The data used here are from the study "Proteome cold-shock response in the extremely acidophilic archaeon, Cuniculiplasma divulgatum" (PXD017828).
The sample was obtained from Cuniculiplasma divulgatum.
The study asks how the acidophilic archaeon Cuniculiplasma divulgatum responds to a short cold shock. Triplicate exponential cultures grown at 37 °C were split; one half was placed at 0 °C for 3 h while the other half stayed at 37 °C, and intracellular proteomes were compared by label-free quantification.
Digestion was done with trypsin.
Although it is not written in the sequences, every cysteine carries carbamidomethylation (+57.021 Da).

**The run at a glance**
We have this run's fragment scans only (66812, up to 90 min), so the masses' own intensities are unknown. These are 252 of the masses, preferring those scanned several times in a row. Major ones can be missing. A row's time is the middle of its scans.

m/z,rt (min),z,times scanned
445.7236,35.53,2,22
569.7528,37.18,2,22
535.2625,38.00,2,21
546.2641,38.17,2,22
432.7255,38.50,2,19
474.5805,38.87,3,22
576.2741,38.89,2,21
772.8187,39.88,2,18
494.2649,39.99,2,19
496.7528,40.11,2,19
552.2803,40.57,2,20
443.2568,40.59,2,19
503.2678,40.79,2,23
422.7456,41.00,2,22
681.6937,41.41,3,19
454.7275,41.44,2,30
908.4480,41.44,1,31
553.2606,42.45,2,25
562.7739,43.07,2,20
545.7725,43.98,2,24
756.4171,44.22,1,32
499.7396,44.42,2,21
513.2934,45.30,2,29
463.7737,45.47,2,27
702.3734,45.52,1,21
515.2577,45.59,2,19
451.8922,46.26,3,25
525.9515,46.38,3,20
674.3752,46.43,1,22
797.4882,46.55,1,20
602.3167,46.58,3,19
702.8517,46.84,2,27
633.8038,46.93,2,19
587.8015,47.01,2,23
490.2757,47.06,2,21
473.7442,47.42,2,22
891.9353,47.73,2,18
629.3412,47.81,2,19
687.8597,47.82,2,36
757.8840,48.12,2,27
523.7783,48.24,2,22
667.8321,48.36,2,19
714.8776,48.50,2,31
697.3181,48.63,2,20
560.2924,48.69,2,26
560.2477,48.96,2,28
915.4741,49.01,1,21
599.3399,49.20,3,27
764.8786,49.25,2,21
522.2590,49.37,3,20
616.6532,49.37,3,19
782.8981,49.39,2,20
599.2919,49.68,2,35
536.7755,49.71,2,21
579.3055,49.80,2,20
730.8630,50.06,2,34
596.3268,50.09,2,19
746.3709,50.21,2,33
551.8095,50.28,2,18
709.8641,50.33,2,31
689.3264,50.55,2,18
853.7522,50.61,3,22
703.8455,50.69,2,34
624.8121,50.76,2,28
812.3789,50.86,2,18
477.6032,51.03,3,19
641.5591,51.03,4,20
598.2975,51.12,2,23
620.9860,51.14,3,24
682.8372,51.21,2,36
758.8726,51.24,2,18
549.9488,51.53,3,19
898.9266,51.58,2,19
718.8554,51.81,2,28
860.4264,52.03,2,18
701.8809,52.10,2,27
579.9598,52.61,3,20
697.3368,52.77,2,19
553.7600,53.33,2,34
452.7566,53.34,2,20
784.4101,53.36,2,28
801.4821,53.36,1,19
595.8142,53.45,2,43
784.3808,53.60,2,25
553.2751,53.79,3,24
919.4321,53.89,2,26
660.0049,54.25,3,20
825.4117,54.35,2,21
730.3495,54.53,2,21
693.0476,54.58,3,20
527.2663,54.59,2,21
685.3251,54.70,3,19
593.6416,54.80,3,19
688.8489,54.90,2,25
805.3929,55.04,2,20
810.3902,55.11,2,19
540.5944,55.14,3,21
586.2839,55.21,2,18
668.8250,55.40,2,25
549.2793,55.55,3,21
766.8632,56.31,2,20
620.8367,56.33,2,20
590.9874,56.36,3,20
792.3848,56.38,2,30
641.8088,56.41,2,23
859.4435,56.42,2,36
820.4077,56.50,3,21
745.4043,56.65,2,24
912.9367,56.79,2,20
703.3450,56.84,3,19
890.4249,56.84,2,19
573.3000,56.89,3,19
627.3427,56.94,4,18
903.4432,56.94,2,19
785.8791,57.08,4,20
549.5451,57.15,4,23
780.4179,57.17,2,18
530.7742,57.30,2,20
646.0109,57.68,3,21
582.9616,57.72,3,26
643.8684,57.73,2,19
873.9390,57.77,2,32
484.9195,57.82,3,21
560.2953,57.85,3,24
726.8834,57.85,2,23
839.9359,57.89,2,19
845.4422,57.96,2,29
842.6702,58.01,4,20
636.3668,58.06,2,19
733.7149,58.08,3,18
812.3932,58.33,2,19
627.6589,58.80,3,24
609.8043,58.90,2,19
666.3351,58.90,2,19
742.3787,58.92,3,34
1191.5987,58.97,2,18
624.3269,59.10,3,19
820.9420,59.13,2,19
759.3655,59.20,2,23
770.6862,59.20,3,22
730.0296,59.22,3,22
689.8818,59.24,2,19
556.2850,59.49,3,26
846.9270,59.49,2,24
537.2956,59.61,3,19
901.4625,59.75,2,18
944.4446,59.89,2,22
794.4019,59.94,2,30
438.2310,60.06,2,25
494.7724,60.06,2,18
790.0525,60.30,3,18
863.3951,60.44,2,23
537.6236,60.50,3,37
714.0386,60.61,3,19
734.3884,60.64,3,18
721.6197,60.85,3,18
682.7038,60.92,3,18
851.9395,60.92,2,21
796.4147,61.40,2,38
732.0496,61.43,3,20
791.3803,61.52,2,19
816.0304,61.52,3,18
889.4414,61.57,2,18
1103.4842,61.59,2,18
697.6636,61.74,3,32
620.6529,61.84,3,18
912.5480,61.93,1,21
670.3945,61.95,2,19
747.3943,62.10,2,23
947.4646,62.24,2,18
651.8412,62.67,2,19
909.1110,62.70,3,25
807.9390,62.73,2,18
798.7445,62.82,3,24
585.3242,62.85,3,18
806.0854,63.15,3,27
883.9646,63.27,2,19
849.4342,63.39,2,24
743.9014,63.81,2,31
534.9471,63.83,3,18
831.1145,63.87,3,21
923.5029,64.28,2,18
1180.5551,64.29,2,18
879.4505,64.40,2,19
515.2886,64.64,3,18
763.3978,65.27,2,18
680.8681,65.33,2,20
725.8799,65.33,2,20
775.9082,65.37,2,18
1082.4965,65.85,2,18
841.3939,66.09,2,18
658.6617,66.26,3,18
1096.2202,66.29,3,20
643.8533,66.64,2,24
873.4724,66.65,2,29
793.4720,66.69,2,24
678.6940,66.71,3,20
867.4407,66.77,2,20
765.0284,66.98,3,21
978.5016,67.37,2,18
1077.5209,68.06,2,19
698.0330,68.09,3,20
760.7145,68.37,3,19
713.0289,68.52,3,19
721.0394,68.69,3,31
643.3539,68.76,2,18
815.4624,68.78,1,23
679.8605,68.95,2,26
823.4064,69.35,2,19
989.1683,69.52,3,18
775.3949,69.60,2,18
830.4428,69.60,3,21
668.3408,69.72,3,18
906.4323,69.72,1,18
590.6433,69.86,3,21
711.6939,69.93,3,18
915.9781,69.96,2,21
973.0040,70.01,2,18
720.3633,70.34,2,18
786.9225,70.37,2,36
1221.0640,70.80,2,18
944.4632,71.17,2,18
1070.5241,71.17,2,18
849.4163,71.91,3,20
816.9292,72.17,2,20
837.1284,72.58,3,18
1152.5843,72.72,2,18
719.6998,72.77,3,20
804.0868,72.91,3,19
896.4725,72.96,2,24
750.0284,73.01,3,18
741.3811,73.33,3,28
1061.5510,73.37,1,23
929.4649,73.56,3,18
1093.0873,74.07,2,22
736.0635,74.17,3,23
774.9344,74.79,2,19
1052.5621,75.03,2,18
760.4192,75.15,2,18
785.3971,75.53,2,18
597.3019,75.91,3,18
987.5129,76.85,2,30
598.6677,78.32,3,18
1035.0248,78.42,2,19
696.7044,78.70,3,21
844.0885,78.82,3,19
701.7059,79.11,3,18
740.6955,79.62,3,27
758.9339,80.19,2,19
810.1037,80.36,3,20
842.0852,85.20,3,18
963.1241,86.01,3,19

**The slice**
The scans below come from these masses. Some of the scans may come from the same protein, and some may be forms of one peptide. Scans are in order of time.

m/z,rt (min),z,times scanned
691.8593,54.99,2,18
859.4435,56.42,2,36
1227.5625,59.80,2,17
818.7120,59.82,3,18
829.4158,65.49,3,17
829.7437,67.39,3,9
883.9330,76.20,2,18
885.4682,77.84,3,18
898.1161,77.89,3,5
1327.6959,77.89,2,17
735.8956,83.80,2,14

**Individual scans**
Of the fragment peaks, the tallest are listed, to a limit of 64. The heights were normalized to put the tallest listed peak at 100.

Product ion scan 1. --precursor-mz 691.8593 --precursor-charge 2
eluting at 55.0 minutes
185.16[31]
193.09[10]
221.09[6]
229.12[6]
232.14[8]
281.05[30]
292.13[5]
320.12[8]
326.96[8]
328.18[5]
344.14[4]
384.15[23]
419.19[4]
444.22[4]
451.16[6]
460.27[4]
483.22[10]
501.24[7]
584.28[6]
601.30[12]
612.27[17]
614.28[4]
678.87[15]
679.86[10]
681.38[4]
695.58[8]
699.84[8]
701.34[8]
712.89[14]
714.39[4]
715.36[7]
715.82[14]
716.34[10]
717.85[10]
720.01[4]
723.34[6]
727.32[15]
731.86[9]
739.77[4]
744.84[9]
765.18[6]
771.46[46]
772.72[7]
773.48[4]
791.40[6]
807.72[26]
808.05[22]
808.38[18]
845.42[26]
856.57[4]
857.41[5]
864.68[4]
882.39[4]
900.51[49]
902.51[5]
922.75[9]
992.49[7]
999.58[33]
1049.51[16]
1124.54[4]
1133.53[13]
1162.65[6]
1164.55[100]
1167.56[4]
Fragment ions: 193.09 [a2], 384.15 [b3], 460.27 [y4], 483.22 [b4], 584.28 [a5], 612.27 [b5], 771.46 [y7], 900.51 [y8], 999.58 [y9], 1162.65 [y10]
Candidate peptides: {"GYYVEPTIIEAK": "90%"}
From: NAD-dependent aldehyde dehydrogenase (CPM_0623, A0A1N5TPY2)

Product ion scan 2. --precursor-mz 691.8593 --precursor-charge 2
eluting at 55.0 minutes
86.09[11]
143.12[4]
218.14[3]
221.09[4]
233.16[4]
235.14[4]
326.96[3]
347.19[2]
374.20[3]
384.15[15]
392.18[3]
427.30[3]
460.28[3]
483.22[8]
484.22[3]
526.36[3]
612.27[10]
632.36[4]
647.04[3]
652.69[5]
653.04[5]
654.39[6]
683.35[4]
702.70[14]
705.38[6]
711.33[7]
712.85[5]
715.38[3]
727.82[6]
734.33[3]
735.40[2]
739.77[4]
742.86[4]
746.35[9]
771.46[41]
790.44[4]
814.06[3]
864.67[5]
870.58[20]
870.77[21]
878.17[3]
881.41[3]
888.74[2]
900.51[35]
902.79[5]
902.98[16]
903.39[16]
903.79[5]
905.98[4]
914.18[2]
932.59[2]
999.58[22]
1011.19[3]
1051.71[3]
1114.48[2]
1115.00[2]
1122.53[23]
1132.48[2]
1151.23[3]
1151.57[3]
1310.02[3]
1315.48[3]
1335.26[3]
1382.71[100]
The same precursor as scan 1 and at about the same time. The peaks in common include that scan's b3, b4, b5, y4, y7, y8 and y9.
Fragment ions: 347.19 [y3], 384.15 [b3], 392.18 [int(YVE)], 460.28 [y4], 483.22 [b4], 612.27 [b5], 683.35 [p-NH3++], 771.46 [y7], 900.51 [y8], 999.58 [y9]
Candidate peptides: {"GYYVEPTIIEAK": "90%"}
From: NAD-dependent aldehyde dehydrogenase (CPM_0623, A0A1N5TPY2)

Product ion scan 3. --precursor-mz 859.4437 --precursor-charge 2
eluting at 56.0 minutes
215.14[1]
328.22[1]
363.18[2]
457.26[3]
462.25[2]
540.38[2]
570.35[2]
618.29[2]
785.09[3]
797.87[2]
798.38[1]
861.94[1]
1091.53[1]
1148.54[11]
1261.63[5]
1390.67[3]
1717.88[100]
Fragment ions: 215.14 [b2], 328.22 [b3], 363.18 [y3], 457.26 [b4], 462.25 [y4], 570.35 [b5], 1091.53 [y10], 1148.54 [y11], 1261.63 [y12], 1390.67 [y13], 1717.88 [p]
Candidate peptides: {"TILELGGNNCAIVSEK": "90%"}
From: NAD-dependent aldehyde dehydrogenase (CPM_0623, A0A1N5TPY2)

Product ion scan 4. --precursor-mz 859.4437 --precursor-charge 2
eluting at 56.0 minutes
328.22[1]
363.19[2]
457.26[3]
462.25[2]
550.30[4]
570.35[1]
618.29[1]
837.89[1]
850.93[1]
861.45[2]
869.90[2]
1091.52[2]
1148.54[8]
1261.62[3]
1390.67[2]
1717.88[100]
Same precursor as scan 3 and at about the same time. The peaks in common include that scan's b4, b5, y3, y4, y10, y11, y12 and y13.
Fragment ions: 328.22 [b3], 363.19 [y3], 457.26 [b4], 462.25 [y4], 570.35 [b5], 850.93 [p-NH3++], 1091.52 [y10], 1148.54 [y11], 1261.62 [y12], 1390.67 [y13]
Candidate peptides: {"TILELGGNNCAIVSEK": "90%"}
From: NAD-dependent aldehyde dehydrogenase (CPM_0623, A0A1N5TPY2)

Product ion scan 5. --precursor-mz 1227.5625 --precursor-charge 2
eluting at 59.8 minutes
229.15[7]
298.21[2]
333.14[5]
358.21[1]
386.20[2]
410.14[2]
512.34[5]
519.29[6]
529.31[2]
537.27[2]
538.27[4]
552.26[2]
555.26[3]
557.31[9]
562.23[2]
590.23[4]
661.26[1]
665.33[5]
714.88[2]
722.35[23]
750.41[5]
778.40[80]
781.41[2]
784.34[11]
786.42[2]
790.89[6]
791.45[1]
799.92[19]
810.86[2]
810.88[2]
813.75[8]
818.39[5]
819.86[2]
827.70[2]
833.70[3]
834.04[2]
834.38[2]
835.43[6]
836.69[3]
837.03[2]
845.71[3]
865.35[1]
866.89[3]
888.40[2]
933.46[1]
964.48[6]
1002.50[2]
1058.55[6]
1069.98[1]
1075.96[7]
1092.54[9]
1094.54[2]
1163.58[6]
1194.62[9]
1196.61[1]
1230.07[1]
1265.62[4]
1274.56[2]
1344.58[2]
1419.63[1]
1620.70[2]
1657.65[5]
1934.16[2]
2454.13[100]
Fragment ions: 537.27 [y5], 562.23 [a6], 590.23 [b6], 661.26 [b7], 665.33 [y7], 722.35 [y8], 835.43 [y9], 888.40 [b9], 964.48 [y10], 1092.54 [y12], 1163.58 [y13], 1344.58 [b14-H2O], 1419.63 [b15], 2454.13 [p]
Candidate peptides: {"GSDCGIANINTSTAGAEIGGAFGGEK": "90%"}
From: NAD-dependent aldehyde dehydrogenase (CPM_0623, A0A1N5TPY2)

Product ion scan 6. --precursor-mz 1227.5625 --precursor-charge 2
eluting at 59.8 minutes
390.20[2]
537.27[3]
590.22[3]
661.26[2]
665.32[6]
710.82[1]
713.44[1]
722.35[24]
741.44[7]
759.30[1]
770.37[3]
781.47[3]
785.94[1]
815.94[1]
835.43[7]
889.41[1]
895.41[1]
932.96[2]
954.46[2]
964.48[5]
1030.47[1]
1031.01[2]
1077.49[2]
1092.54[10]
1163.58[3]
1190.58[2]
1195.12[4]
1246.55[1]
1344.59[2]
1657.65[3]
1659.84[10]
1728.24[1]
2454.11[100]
Same precursor as scan 5 and at about the same time. The peaks in common include scan 5's b7, y5, y7, y8, y9, y10, y12 and y13.
Fragment ions: 390.20 [y4], 537.27 [y5], 590.22 [b6], 661.26 [b7], 665.32 [y7], 722.35 [y8], 835.43 [y9], 932.96 [y20++], 964.48 [y10], 1092.54 [y12], 1163.58 [y13], 1344.59 [b14-H2O], 2454.11 [p]
Candidate peptides: {"GSDCGIANINTSTAGAEIGGAFGGEK": "90%"}
From: NAD-dependent aldehyde dehydrogenase (CPM_0623, A0A1N5TPY2)

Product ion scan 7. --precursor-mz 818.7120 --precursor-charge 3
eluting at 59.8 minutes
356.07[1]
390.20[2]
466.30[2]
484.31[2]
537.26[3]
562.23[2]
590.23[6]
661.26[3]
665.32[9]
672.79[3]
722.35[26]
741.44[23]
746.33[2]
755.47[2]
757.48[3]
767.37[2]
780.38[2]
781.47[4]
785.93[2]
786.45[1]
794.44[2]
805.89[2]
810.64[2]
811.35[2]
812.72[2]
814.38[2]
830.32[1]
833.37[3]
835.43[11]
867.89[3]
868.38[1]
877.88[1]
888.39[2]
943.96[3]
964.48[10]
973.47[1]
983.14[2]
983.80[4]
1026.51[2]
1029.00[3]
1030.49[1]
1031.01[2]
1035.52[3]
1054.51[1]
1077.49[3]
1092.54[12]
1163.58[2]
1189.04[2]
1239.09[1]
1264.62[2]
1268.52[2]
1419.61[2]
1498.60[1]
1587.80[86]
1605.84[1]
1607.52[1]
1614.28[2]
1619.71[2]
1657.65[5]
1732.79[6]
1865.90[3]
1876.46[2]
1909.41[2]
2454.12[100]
Same neutral mass as scan 5, at another charge and at about the same time. Shared peaks include that scan's b15, y5, y7, y8, y9, y10, y12 and y13.
Fragment ions: 390.20 [y4], 537.26 [y5], 562.23 [a6], 590.23 [b6], 661.26 [b7], 665.32 [y7], 722.35 [y8], 812.72 [p-H2O+++], 835.43 [y9], 888.39 [b9], 964.48 [y10], 1035.52 [y11], 1092.54 [y12], 1163.58 [y13], 1264.62 [y14], 1419.61 [b15], 1619.71 [b17], 1732.79 [b18], 2454.12 [p]
Candidate peptides: {"GSDCGIANINTSTAGAEIGGAFGGEK": "99%"}
From: NAD-dependent aldehyde dehydrogenase (CPM_0623, A0A1N5TPY2)

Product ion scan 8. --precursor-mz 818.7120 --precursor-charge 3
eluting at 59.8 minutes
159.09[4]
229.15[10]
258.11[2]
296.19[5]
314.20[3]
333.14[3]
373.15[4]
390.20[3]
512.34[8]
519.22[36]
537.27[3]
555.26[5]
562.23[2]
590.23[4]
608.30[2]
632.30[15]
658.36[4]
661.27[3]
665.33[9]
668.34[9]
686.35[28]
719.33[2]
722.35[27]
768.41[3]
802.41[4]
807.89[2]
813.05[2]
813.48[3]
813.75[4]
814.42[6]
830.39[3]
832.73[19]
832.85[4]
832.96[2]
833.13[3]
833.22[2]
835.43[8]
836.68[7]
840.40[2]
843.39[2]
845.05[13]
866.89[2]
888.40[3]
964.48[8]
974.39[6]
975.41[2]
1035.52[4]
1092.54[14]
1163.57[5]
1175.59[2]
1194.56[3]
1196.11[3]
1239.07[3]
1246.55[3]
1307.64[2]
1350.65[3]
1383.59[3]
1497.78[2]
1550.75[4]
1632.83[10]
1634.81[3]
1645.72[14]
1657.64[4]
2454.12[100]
Same precursor as scan 7 and at about the same time. Shared peaks include that scan's y5, y7, y8, y9, y10, y11, y12 and y13.
Fragment ions: 390.20 [y4], 537.27 [y5], 562.23 [a6], 590.23 [b6], 608.30 [y6], 661.27 [b7], 665.33 [y7], 722.35 [y8], 835.43 [y9], 840.40 [y18++], 888.40 [b9], 964.48 [y10], 1035.52 [y11], 1092.54 [y12], 1163.57 [y13], 2454.12 [p]
Candidate peptides: {"GSDCGIANINTSTAGAEIGGAFGGEK": "99%"}
From: NAD-dependent aldehyde dehydrogenase (CPM_0623, A0A1N5TPY2)

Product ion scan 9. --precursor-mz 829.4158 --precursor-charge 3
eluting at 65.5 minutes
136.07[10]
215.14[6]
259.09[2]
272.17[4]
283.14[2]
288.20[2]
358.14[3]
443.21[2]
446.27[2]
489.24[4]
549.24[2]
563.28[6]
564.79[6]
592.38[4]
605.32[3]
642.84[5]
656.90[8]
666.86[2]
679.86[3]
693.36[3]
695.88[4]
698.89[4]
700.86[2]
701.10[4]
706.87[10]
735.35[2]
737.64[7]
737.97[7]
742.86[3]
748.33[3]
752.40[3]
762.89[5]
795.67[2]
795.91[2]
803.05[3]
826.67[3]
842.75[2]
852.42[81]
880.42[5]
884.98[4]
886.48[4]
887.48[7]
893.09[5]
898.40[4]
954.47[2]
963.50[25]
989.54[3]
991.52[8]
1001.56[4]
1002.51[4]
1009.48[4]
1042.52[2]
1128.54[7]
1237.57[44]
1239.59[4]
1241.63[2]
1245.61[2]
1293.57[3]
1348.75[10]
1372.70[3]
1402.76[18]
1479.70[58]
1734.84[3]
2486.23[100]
Fragment ions: 288.20 [y2], 443.21 [b4], 605.32 [y5], 679.86 [b13++], 693.36 [b6], 735.35 [y6-NH3], 752.40 [y6], 954.47 [y8], 963.50 [b9], 1042.52 [b20++], 1128.54 [y10], 1241.63 [y11], 1245.61 [b12], 1734.84 [b17], 2486.23 [p]
Candidate peptides: {"EAIEIHNGVPQGLSSAMFTTDLR": "90%"}
From: NAD-dependent aldehyde dehydrogenase (CPM_0623, A0A1N5TPY2)

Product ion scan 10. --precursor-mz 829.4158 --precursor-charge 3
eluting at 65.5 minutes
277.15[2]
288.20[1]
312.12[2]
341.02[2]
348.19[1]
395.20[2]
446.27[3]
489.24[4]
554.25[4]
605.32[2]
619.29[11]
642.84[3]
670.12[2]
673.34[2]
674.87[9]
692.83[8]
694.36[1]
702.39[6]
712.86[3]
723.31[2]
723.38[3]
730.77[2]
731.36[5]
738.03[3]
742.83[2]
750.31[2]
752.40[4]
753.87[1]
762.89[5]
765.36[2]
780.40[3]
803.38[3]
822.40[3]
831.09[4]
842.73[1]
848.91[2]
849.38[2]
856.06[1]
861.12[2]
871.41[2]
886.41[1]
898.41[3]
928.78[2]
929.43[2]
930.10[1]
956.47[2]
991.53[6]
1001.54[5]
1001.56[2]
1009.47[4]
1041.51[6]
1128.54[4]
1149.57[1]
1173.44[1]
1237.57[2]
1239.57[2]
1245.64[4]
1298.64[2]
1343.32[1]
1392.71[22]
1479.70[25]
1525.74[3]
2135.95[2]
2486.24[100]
Same precursor as scan 9 and at about the same time. The peaks in common include scan 9's b12, y2, y5, y6 and y10.
Fragment ions: 288.20 [y2], 395.20 [b7-H2O++], 605.32 [y5], 723.38 [b14++], 752.40 [y6], 753.87 [y14-NH3++], 1041.51 [y9], 1128.54 [y10], 1245.64 [b12], 1298.64 [y12], 2486.24 [p]
Candidate peptides: {"EAIEIHNGVPQGLSSAMFTTDLR": "90%"}
From: NAD-dependent aldehyde dehydrogenase (CPM_0623, A0A1N5TPY2)

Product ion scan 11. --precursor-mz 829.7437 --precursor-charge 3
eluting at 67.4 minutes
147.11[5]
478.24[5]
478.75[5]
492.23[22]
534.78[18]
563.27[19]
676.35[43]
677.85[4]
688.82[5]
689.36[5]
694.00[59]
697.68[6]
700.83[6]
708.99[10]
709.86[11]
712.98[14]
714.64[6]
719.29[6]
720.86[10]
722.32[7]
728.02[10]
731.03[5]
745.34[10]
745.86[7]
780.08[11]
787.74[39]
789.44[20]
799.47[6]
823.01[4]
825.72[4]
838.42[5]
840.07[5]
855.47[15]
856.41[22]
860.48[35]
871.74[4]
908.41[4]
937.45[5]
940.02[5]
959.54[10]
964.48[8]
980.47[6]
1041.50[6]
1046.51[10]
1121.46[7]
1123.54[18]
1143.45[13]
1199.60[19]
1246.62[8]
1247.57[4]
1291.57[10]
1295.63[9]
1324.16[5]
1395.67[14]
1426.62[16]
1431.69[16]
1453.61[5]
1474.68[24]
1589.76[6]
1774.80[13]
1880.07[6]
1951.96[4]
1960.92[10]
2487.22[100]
Fragment ions: 937.45 [y8-NH3], 964.48 [b9], 1041.50 [y9], 1246.62 [b12], 2487.22 [p]
Candidate peptides: {"EAIEIHN[+0.9840]GVPQGLSSAMFTTDLR": "35%", "anything else": "65%"}
From: NAD-dependent aldehyde dehydrogenase (CPM_0623, A0A1N5TPY2), if the peptide is right

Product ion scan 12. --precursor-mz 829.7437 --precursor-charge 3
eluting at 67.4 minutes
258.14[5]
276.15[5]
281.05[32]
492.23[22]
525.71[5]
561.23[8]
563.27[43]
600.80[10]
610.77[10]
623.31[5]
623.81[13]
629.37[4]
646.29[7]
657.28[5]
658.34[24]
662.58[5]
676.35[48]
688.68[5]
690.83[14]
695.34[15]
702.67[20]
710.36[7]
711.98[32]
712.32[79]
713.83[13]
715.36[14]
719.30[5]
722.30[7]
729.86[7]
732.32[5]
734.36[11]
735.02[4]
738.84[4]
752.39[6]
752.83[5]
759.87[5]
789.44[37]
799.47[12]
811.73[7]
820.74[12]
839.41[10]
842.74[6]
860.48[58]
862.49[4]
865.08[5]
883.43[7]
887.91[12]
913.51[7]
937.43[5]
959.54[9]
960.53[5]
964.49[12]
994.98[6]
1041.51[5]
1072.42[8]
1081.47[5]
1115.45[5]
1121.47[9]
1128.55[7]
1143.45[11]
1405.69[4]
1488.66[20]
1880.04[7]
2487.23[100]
Against scan 9, the neutral mass is about 0.98 Da heavier. Shared peaks include that scan's y6 and y10. Moved by the same mass: that scan's b9 to 964.49.
Fragment ions: 623.81 [b12++], 715.36 [b14-NH3++], 752.39 [y6], 883.43 [y7], 937.43 [y8-NH3], 964.49 [b9], 1041.51 [y9], 1128.55 [y10], 2487.23 [p]
Candidate peptides: {"EAIEIHN[+0.9840]GVPQGLSSAMFTTDLR": "60%", "anything else": "40%"}
From: NAD-dependent aldehyde dehydrogenase (CPM_0623, A0A1N5TPY2), if the peptide is right

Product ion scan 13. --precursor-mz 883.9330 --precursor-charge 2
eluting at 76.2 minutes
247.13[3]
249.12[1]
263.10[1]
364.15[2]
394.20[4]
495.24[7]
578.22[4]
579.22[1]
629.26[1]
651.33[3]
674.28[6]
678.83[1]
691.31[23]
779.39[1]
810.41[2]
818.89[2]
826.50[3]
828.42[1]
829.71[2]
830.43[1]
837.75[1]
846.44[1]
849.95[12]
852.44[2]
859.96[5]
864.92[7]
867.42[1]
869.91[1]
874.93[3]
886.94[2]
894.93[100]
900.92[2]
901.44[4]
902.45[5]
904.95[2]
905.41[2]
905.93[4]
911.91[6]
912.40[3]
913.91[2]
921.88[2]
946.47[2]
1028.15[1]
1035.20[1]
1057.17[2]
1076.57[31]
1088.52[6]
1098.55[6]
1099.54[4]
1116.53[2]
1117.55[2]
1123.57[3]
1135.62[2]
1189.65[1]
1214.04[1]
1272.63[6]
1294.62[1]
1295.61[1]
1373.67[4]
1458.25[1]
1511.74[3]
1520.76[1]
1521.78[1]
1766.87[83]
Fragment ions: 247.13 [y2], 394.20 [y3], 495.24 [y4], 578.22 [b5], 651.33 [y6], 674.28 [b6-NH3], 691.31 [b6], 779.39 [y7], 874.93 [p-H2O++], 901.44 [b8], 902.45 [b8 isotope], 1076.57 [y10], 1116.53 [b10], 1189.65 [y11], 1272.63 [b12], 1373.67 [b13], 1520.76 [b14], 1766.87 [p]
Candidate peptides: {"NYGNELPLSQGVTFDL": "99%"}
From: NAD-dependent aldehyde dehydrogenase (CPM_0623, A0A1N5TPY2)

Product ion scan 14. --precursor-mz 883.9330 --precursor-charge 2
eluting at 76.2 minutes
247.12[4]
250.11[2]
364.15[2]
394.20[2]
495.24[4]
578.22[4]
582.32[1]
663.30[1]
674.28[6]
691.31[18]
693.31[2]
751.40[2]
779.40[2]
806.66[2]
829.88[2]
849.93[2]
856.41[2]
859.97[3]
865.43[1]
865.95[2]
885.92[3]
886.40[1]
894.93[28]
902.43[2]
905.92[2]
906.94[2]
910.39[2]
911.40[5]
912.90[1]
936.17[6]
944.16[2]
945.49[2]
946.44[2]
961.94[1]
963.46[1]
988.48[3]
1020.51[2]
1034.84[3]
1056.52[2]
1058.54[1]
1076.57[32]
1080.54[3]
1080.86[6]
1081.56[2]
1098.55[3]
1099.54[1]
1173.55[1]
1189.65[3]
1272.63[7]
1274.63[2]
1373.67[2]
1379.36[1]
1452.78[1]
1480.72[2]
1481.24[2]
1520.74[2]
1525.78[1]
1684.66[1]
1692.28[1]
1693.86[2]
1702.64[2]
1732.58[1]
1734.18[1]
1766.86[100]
The same precursor as scan 13 and at about the same time. Recurring here: scan 13's b12, b13, b14, y3, y4, y7, y10 and y11.
Fragment ions: 250.11 [a2], 364.15 [int(TFD)], 394.20 [y3], 495.24 [y4], 578.22 [b5], 582.32 [int(PLSQGV)], 674.28 [b6-NH3], 691.31 [b6], 779.40 [y7], 988.48 [b9], 1058.54 [y10-H2O], 1076.57 [y10], 1173.55 [b11], 1189.65 [y11], 1272.63 [b12], 1373.67 [b13], 1520.74 [b14], 1766.86 [p]
Candidate peptides: {"NYGNELPLSQGVTFDL": "90%"}
From: NAD-dependent aldehyde dehydrogenase (CPM_0623, A0A1N5TPY2)

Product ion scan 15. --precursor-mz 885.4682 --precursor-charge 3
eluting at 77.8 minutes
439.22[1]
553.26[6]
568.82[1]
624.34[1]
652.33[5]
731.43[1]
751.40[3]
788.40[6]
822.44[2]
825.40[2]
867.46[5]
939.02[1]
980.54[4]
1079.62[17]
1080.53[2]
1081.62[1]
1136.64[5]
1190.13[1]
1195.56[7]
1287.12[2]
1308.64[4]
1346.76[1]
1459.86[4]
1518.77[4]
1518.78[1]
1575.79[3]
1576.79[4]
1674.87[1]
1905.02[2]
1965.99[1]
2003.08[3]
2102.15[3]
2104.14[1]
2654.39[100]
Fragment ions: 439.22 [y3], 553.26 [y4], 624.34 [b6], 652.33 [y5], 751.40 [y6], 788.40 [y14++], 822.44 [y7], 867.46 [b9], 980.54 [b10], 1079.62 [b11], 1080.53 [y9], 1136.64 [b12], 1195.56 [y10], 1308.64 [y11], 1346.76 [b14], 1459.86 [b15], 1518.77 [y13], 1575.79 [y14], 1576.79 [y14 isotope], 1674.87 [y15], 2003.08 [b20], 2102.15 [b21], 2654.39 [p]
Candidate peptides: {"IGNPLESGVLVGPLIDEEAVVNYEK": "99%"}
From: NAD-dependent aldehyde dehydrogenase (CPM_0623, A0A1N5TPY2)

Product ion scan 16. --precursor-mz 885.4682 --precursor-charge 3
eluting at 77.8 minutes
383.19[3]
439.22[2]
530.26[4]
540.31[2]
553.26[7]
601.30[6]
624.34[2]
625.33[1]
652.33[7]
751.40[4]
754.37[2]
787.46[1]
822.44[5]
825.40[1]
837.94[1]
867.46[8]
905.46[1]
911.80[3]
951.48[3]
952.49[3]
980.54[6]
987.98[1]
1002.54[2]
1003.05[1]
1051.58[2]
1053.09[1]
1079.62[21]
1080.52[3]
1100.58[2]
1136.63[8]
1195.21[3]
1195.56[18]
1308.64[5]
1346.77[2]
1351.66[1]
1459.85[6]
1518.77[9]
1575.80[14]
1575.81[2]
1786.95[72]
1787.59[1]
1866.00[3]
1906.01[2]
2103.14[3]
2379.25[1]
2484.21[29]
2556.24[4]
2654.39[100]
Same precursor as scan 15 and at about the same time. Recurring here: scan 15's y5, y6, y7, y9, y10, y11, y13 and y14.
Fragment ions: 439.22 [y3], 553.26 [y4], 624.34 [b6], 652.33 [y5], 751.40 [y6], 822.44 [y7], 837.94 [y15++], 867.46 [b9], 951.48 [y8], 980.54 [b10], 1079.62 [b11], 1080.52 [y9], 1136.63 [b12], 1195.56 [y10], 1308.64 [y11], 1346.77 [b14], 1459.85 [b15], 1518.77 [y13], 1575.80 [y14], 2379.25 [b23], 2654.39 [p]
Candidate peptides: {"IGNPLESGVLVGPLIDEEAVVNYEK": "99%"}
From: NAD-dependent aldehyde dehydrogenase (CPM_0623, A0A1N5TPY2)

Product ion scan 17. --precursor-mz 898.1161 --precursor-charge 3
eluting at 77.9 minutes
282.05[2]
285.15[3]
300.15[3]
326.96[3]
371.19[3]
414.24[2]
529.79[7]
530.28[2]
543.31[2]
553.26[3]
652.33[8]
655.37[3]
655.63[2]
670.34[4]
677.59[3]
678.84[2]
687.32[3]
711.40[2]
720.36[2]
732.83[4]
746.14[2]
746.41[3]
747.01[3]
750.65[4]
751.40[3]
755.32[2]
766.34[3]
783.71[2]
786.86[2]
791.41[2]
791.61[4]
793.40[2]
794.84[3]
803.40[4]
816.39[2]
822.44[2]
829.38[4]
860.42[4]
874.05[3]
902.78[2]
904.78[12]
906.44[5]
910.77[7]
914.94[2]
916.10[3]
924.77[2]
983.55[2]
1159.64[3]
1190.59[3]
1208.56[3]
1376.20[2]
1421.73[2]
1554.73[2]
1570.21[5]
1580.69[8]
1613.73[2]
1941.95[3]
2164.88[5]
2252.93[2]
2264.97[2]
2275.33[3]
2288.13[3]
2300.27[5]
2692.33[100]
Fragment ions: 285.15 [b3], 553.26 [y4], 652.33 [y5], 751.40 [y6], 803.40 [y22+++], 822.44 [y7], 860.42 [y24+++], 1613.73 [y14], 1941.95 [b19], 2692.33 [p]
Candidate peptides: {"IGNPLESGVLVGPLIDEEAVVNYEK, carrying a calcium ion in place of two protons (+37.947 Da) at an undetermined site": "40%", "anything else": "60%"}
From: NAD-dependent aldehyde dehydrogenase (CPM_0623, A0A1N5TPY2), if the peptide is right

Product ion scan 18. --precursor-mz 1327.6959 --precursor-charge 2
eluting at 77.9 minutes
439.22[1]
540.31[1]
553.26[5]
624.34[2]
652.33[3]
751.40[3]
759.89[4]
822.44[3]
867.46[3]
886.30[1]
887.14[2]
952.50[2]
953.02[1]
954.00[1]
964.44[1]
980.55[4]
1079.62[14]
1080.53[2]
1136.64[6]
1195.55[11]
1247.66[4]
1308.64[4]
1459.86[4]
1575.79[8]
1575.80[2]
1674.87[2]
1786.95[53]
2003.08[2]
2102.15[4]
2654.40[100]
The same neutral mass as scan 15, in a different charge state and at about the same time. The peaks in common include scan 15's y5, y6, y7, y9, y10, y11, y14 and y15.
Fragment ions: 439.22 [y3], 553.26 [y4], 624.34 [b6], 652.33 [y5], 751.40 [y6], 759.89 [y13++], 822.44 [y7], 867.46 [b9], 980.55 [b10], 1079.62 [b11], 1080.53 [y9], 1136.64 [b12], 1195.55 [y10], 1308.64 [y11], 1459.86 [b15], 1575.79 [y14], 1674.87 [y15], 2003.08 [b20], 2102.15 [b21], 2654.40 [p]
Candidate peptides: {"IGNPLESGVLVGPLIDEEAVVNYEK": "99%"}
From: NAD-dependent aldehyde dehydrogenase (CPM_0623, A0A1N5TPY2)

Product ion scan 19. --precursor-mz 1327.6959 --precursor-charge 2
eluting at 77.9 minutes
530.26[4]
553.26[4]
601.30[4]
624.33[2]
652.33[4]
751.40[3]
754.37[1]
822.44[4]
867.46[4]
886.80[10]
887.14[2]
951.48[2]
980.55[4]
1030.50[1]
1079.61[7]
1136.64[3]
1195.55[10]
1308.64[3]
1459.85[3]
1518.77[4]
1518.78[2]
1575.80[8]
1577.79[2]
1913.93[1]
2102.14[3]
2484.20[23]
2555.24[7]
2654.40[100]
Same precursor as scan 18 and at about the same time. Recurring here: scan 18's b21, y4, y5, y6, y7, y10, y11 and y14.
Fragment ions: 553.26 [y4], 624.33 [b6], 652.33 [y5], 751.40 [y6], 822.44 [y7], 867.46 [b9], 951.48 [y8], 980.55 [b10], 1079.61 [b11], 1136.64 [b12], 1195.55 [y10], 1308.64 [y11], 1459.85 [b15], 1518.77 [y13], 1575.80 [y14], 2102.14 [b21], 2654.40 [p]
Candidate peptides: {"IGNPLESGVLVGPLIDEEAVVNYEK": "99%"}
From: NAD-dependent aldehyde dehydrogenase (CPM_0623, A0A1N5TPY2)

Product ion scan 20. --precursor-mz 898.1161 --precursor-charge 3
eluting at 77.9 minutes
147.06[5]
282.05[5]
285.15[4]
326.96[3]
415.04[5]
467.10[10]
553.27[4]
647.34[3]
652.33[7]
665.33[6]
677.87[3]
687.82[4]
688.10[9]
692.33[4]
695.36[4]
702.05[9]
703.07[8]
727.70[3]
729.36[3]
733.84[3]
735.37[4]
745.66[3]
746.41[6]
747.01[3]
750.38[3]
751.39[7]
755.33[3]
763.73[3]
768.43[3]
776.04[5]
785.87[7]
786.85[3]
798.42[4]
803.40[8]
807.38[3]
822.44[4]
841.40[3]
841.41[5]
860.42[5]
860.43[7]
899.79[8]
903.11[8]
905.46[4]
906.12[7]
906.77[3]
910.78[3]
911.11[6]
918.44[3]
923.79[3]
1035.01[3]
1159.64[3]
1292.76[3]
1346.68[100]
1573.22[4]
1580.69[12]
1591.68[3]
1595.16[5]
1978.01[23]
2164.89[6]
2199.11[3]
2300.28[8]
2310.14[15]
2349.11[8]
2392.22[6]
Fragment ions: 285.15 [b3], 553.27 [y4], 652.33 [y5], 750.38 [b8-H2O], 751.39 [y6], 807.38 [y14++], 822.44 [y7], 860.43 [y24+++], 1035.01 [y19++], 1346.68 [p++]
Candidate peptides: {"IGNPLESGVLVGPLIDEEAVVNYEK, carrying a calcium ion in place of two protons (+37.947 Da) at an undetermined site": "40%", "anything else": "60%"}
From: NAD-dependent aldehyde dehydrogenase (CPM_0623, A0A1N5TPY2), if the peptide is right

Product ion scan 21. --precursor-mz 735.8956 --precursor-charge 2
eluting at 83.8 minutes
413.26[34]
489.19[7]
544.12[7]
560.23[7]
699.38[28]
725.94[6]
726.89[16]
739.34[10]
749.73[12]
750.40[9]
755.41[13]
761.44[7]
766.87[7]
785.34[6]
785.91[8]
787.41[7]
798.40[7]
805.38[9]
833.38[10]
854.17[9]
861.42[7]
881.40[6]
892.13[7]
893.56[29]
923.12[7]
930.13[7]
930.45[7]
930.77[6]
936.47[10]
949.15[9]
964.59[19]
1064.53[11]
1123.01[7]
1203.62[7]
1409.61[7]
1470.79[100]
Fragment ions: 489.19 [b4-H2O], 560.23 [b5-H2O], 726.89 [p-H2O++], 893.56 [y7], 964.59 [y8], 1064.53 [b9], 1470.79 [p]
Candidate peptides: {"EETFAPILYLFK": "90%"}
From: NAD-dependent aldehyde dehydrogenase (CPM_0623, A0A1N5TPY2)

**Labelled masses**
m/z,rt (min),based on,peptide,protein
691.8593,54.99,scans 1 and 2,GYYVEPTIIEAK,NAD-dependent aldehyde dehydrogenase (A0A1N5TPY2)
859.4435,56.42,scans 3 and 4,TILELGGNNCAIVSEK,NAD-dependent aldehyde dehydrogenase (A0A1N5TPY2)
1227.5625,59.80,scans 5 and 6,GSDCGIANINTSTAGAEIGGAFGGEK,NAD-dependent aldehyde dehydrogenase (A0A1N5TPY2)
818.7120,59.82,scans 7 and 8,GSDCGIANINTSTAGAEIGGAFGGEK,NAD-dependent aldehyde dehydrogenase (A0A1N5TPY2)
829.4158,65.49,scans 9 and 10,EAIEIHNGVPQGLSSAMFTTDLR,NAD-dependent aldehyde dehydrogenase (A0A1N5TPY2)
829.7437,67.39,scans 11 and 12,EAIEIHN[+0.9840]GVPQGLSSAMFTTDLR (uncertain),"NAD-dependent aldehyde dehydrogenase (A0A1N5TPY2), if the peptide is right"
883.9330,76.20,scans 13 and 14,NYGNELPLSQGVTFDL,NAD-dependent aldehyde dehydrogenase (A0A1N5TPY2)
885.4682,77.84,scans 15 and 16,IGNPLESGVLVGPLIDEEAVVNYEK,NAD-dependent aldehyde dehydrogenase (A0A1N5TPY2)
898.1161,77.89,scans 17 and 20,IGNPLESGVLVGPLIDEEAVVNYEK with a calcium ion in place of two protons (+37.947 Da) (unlocalised) (only a guess),"NAD-dependent aldehyde dehydrogenase (A0A1N5TPY2), if the peptide is right"
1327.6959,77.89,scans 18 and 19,IGNPLESGVLVGPLIDEEAVVNYEK,NAD-dependent aldehyde dehydrogenase (A0A1N5TPY2)
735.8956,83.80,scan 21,EETFAPILYLFK,NAD-dependent aldehyde dehydrogenase (A0A1N5TPY2)

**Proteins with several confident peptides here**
- Scans 1, 2, 3, 4, 5, 6, 7, 8, 9, 10, 13, 14, 15, 16, 18, 19 and 21: 7 peptides of NAD-dependent aldehyde dehydrogenase (CPM_0623, A0A1N5TPY2). These scans cover residues 265-280, 331-355, 380-391, 399-410, 416-438, 448-473 and 498-513 of its 513 residues. Scans 11, 12, 17 and 20 may belong here too.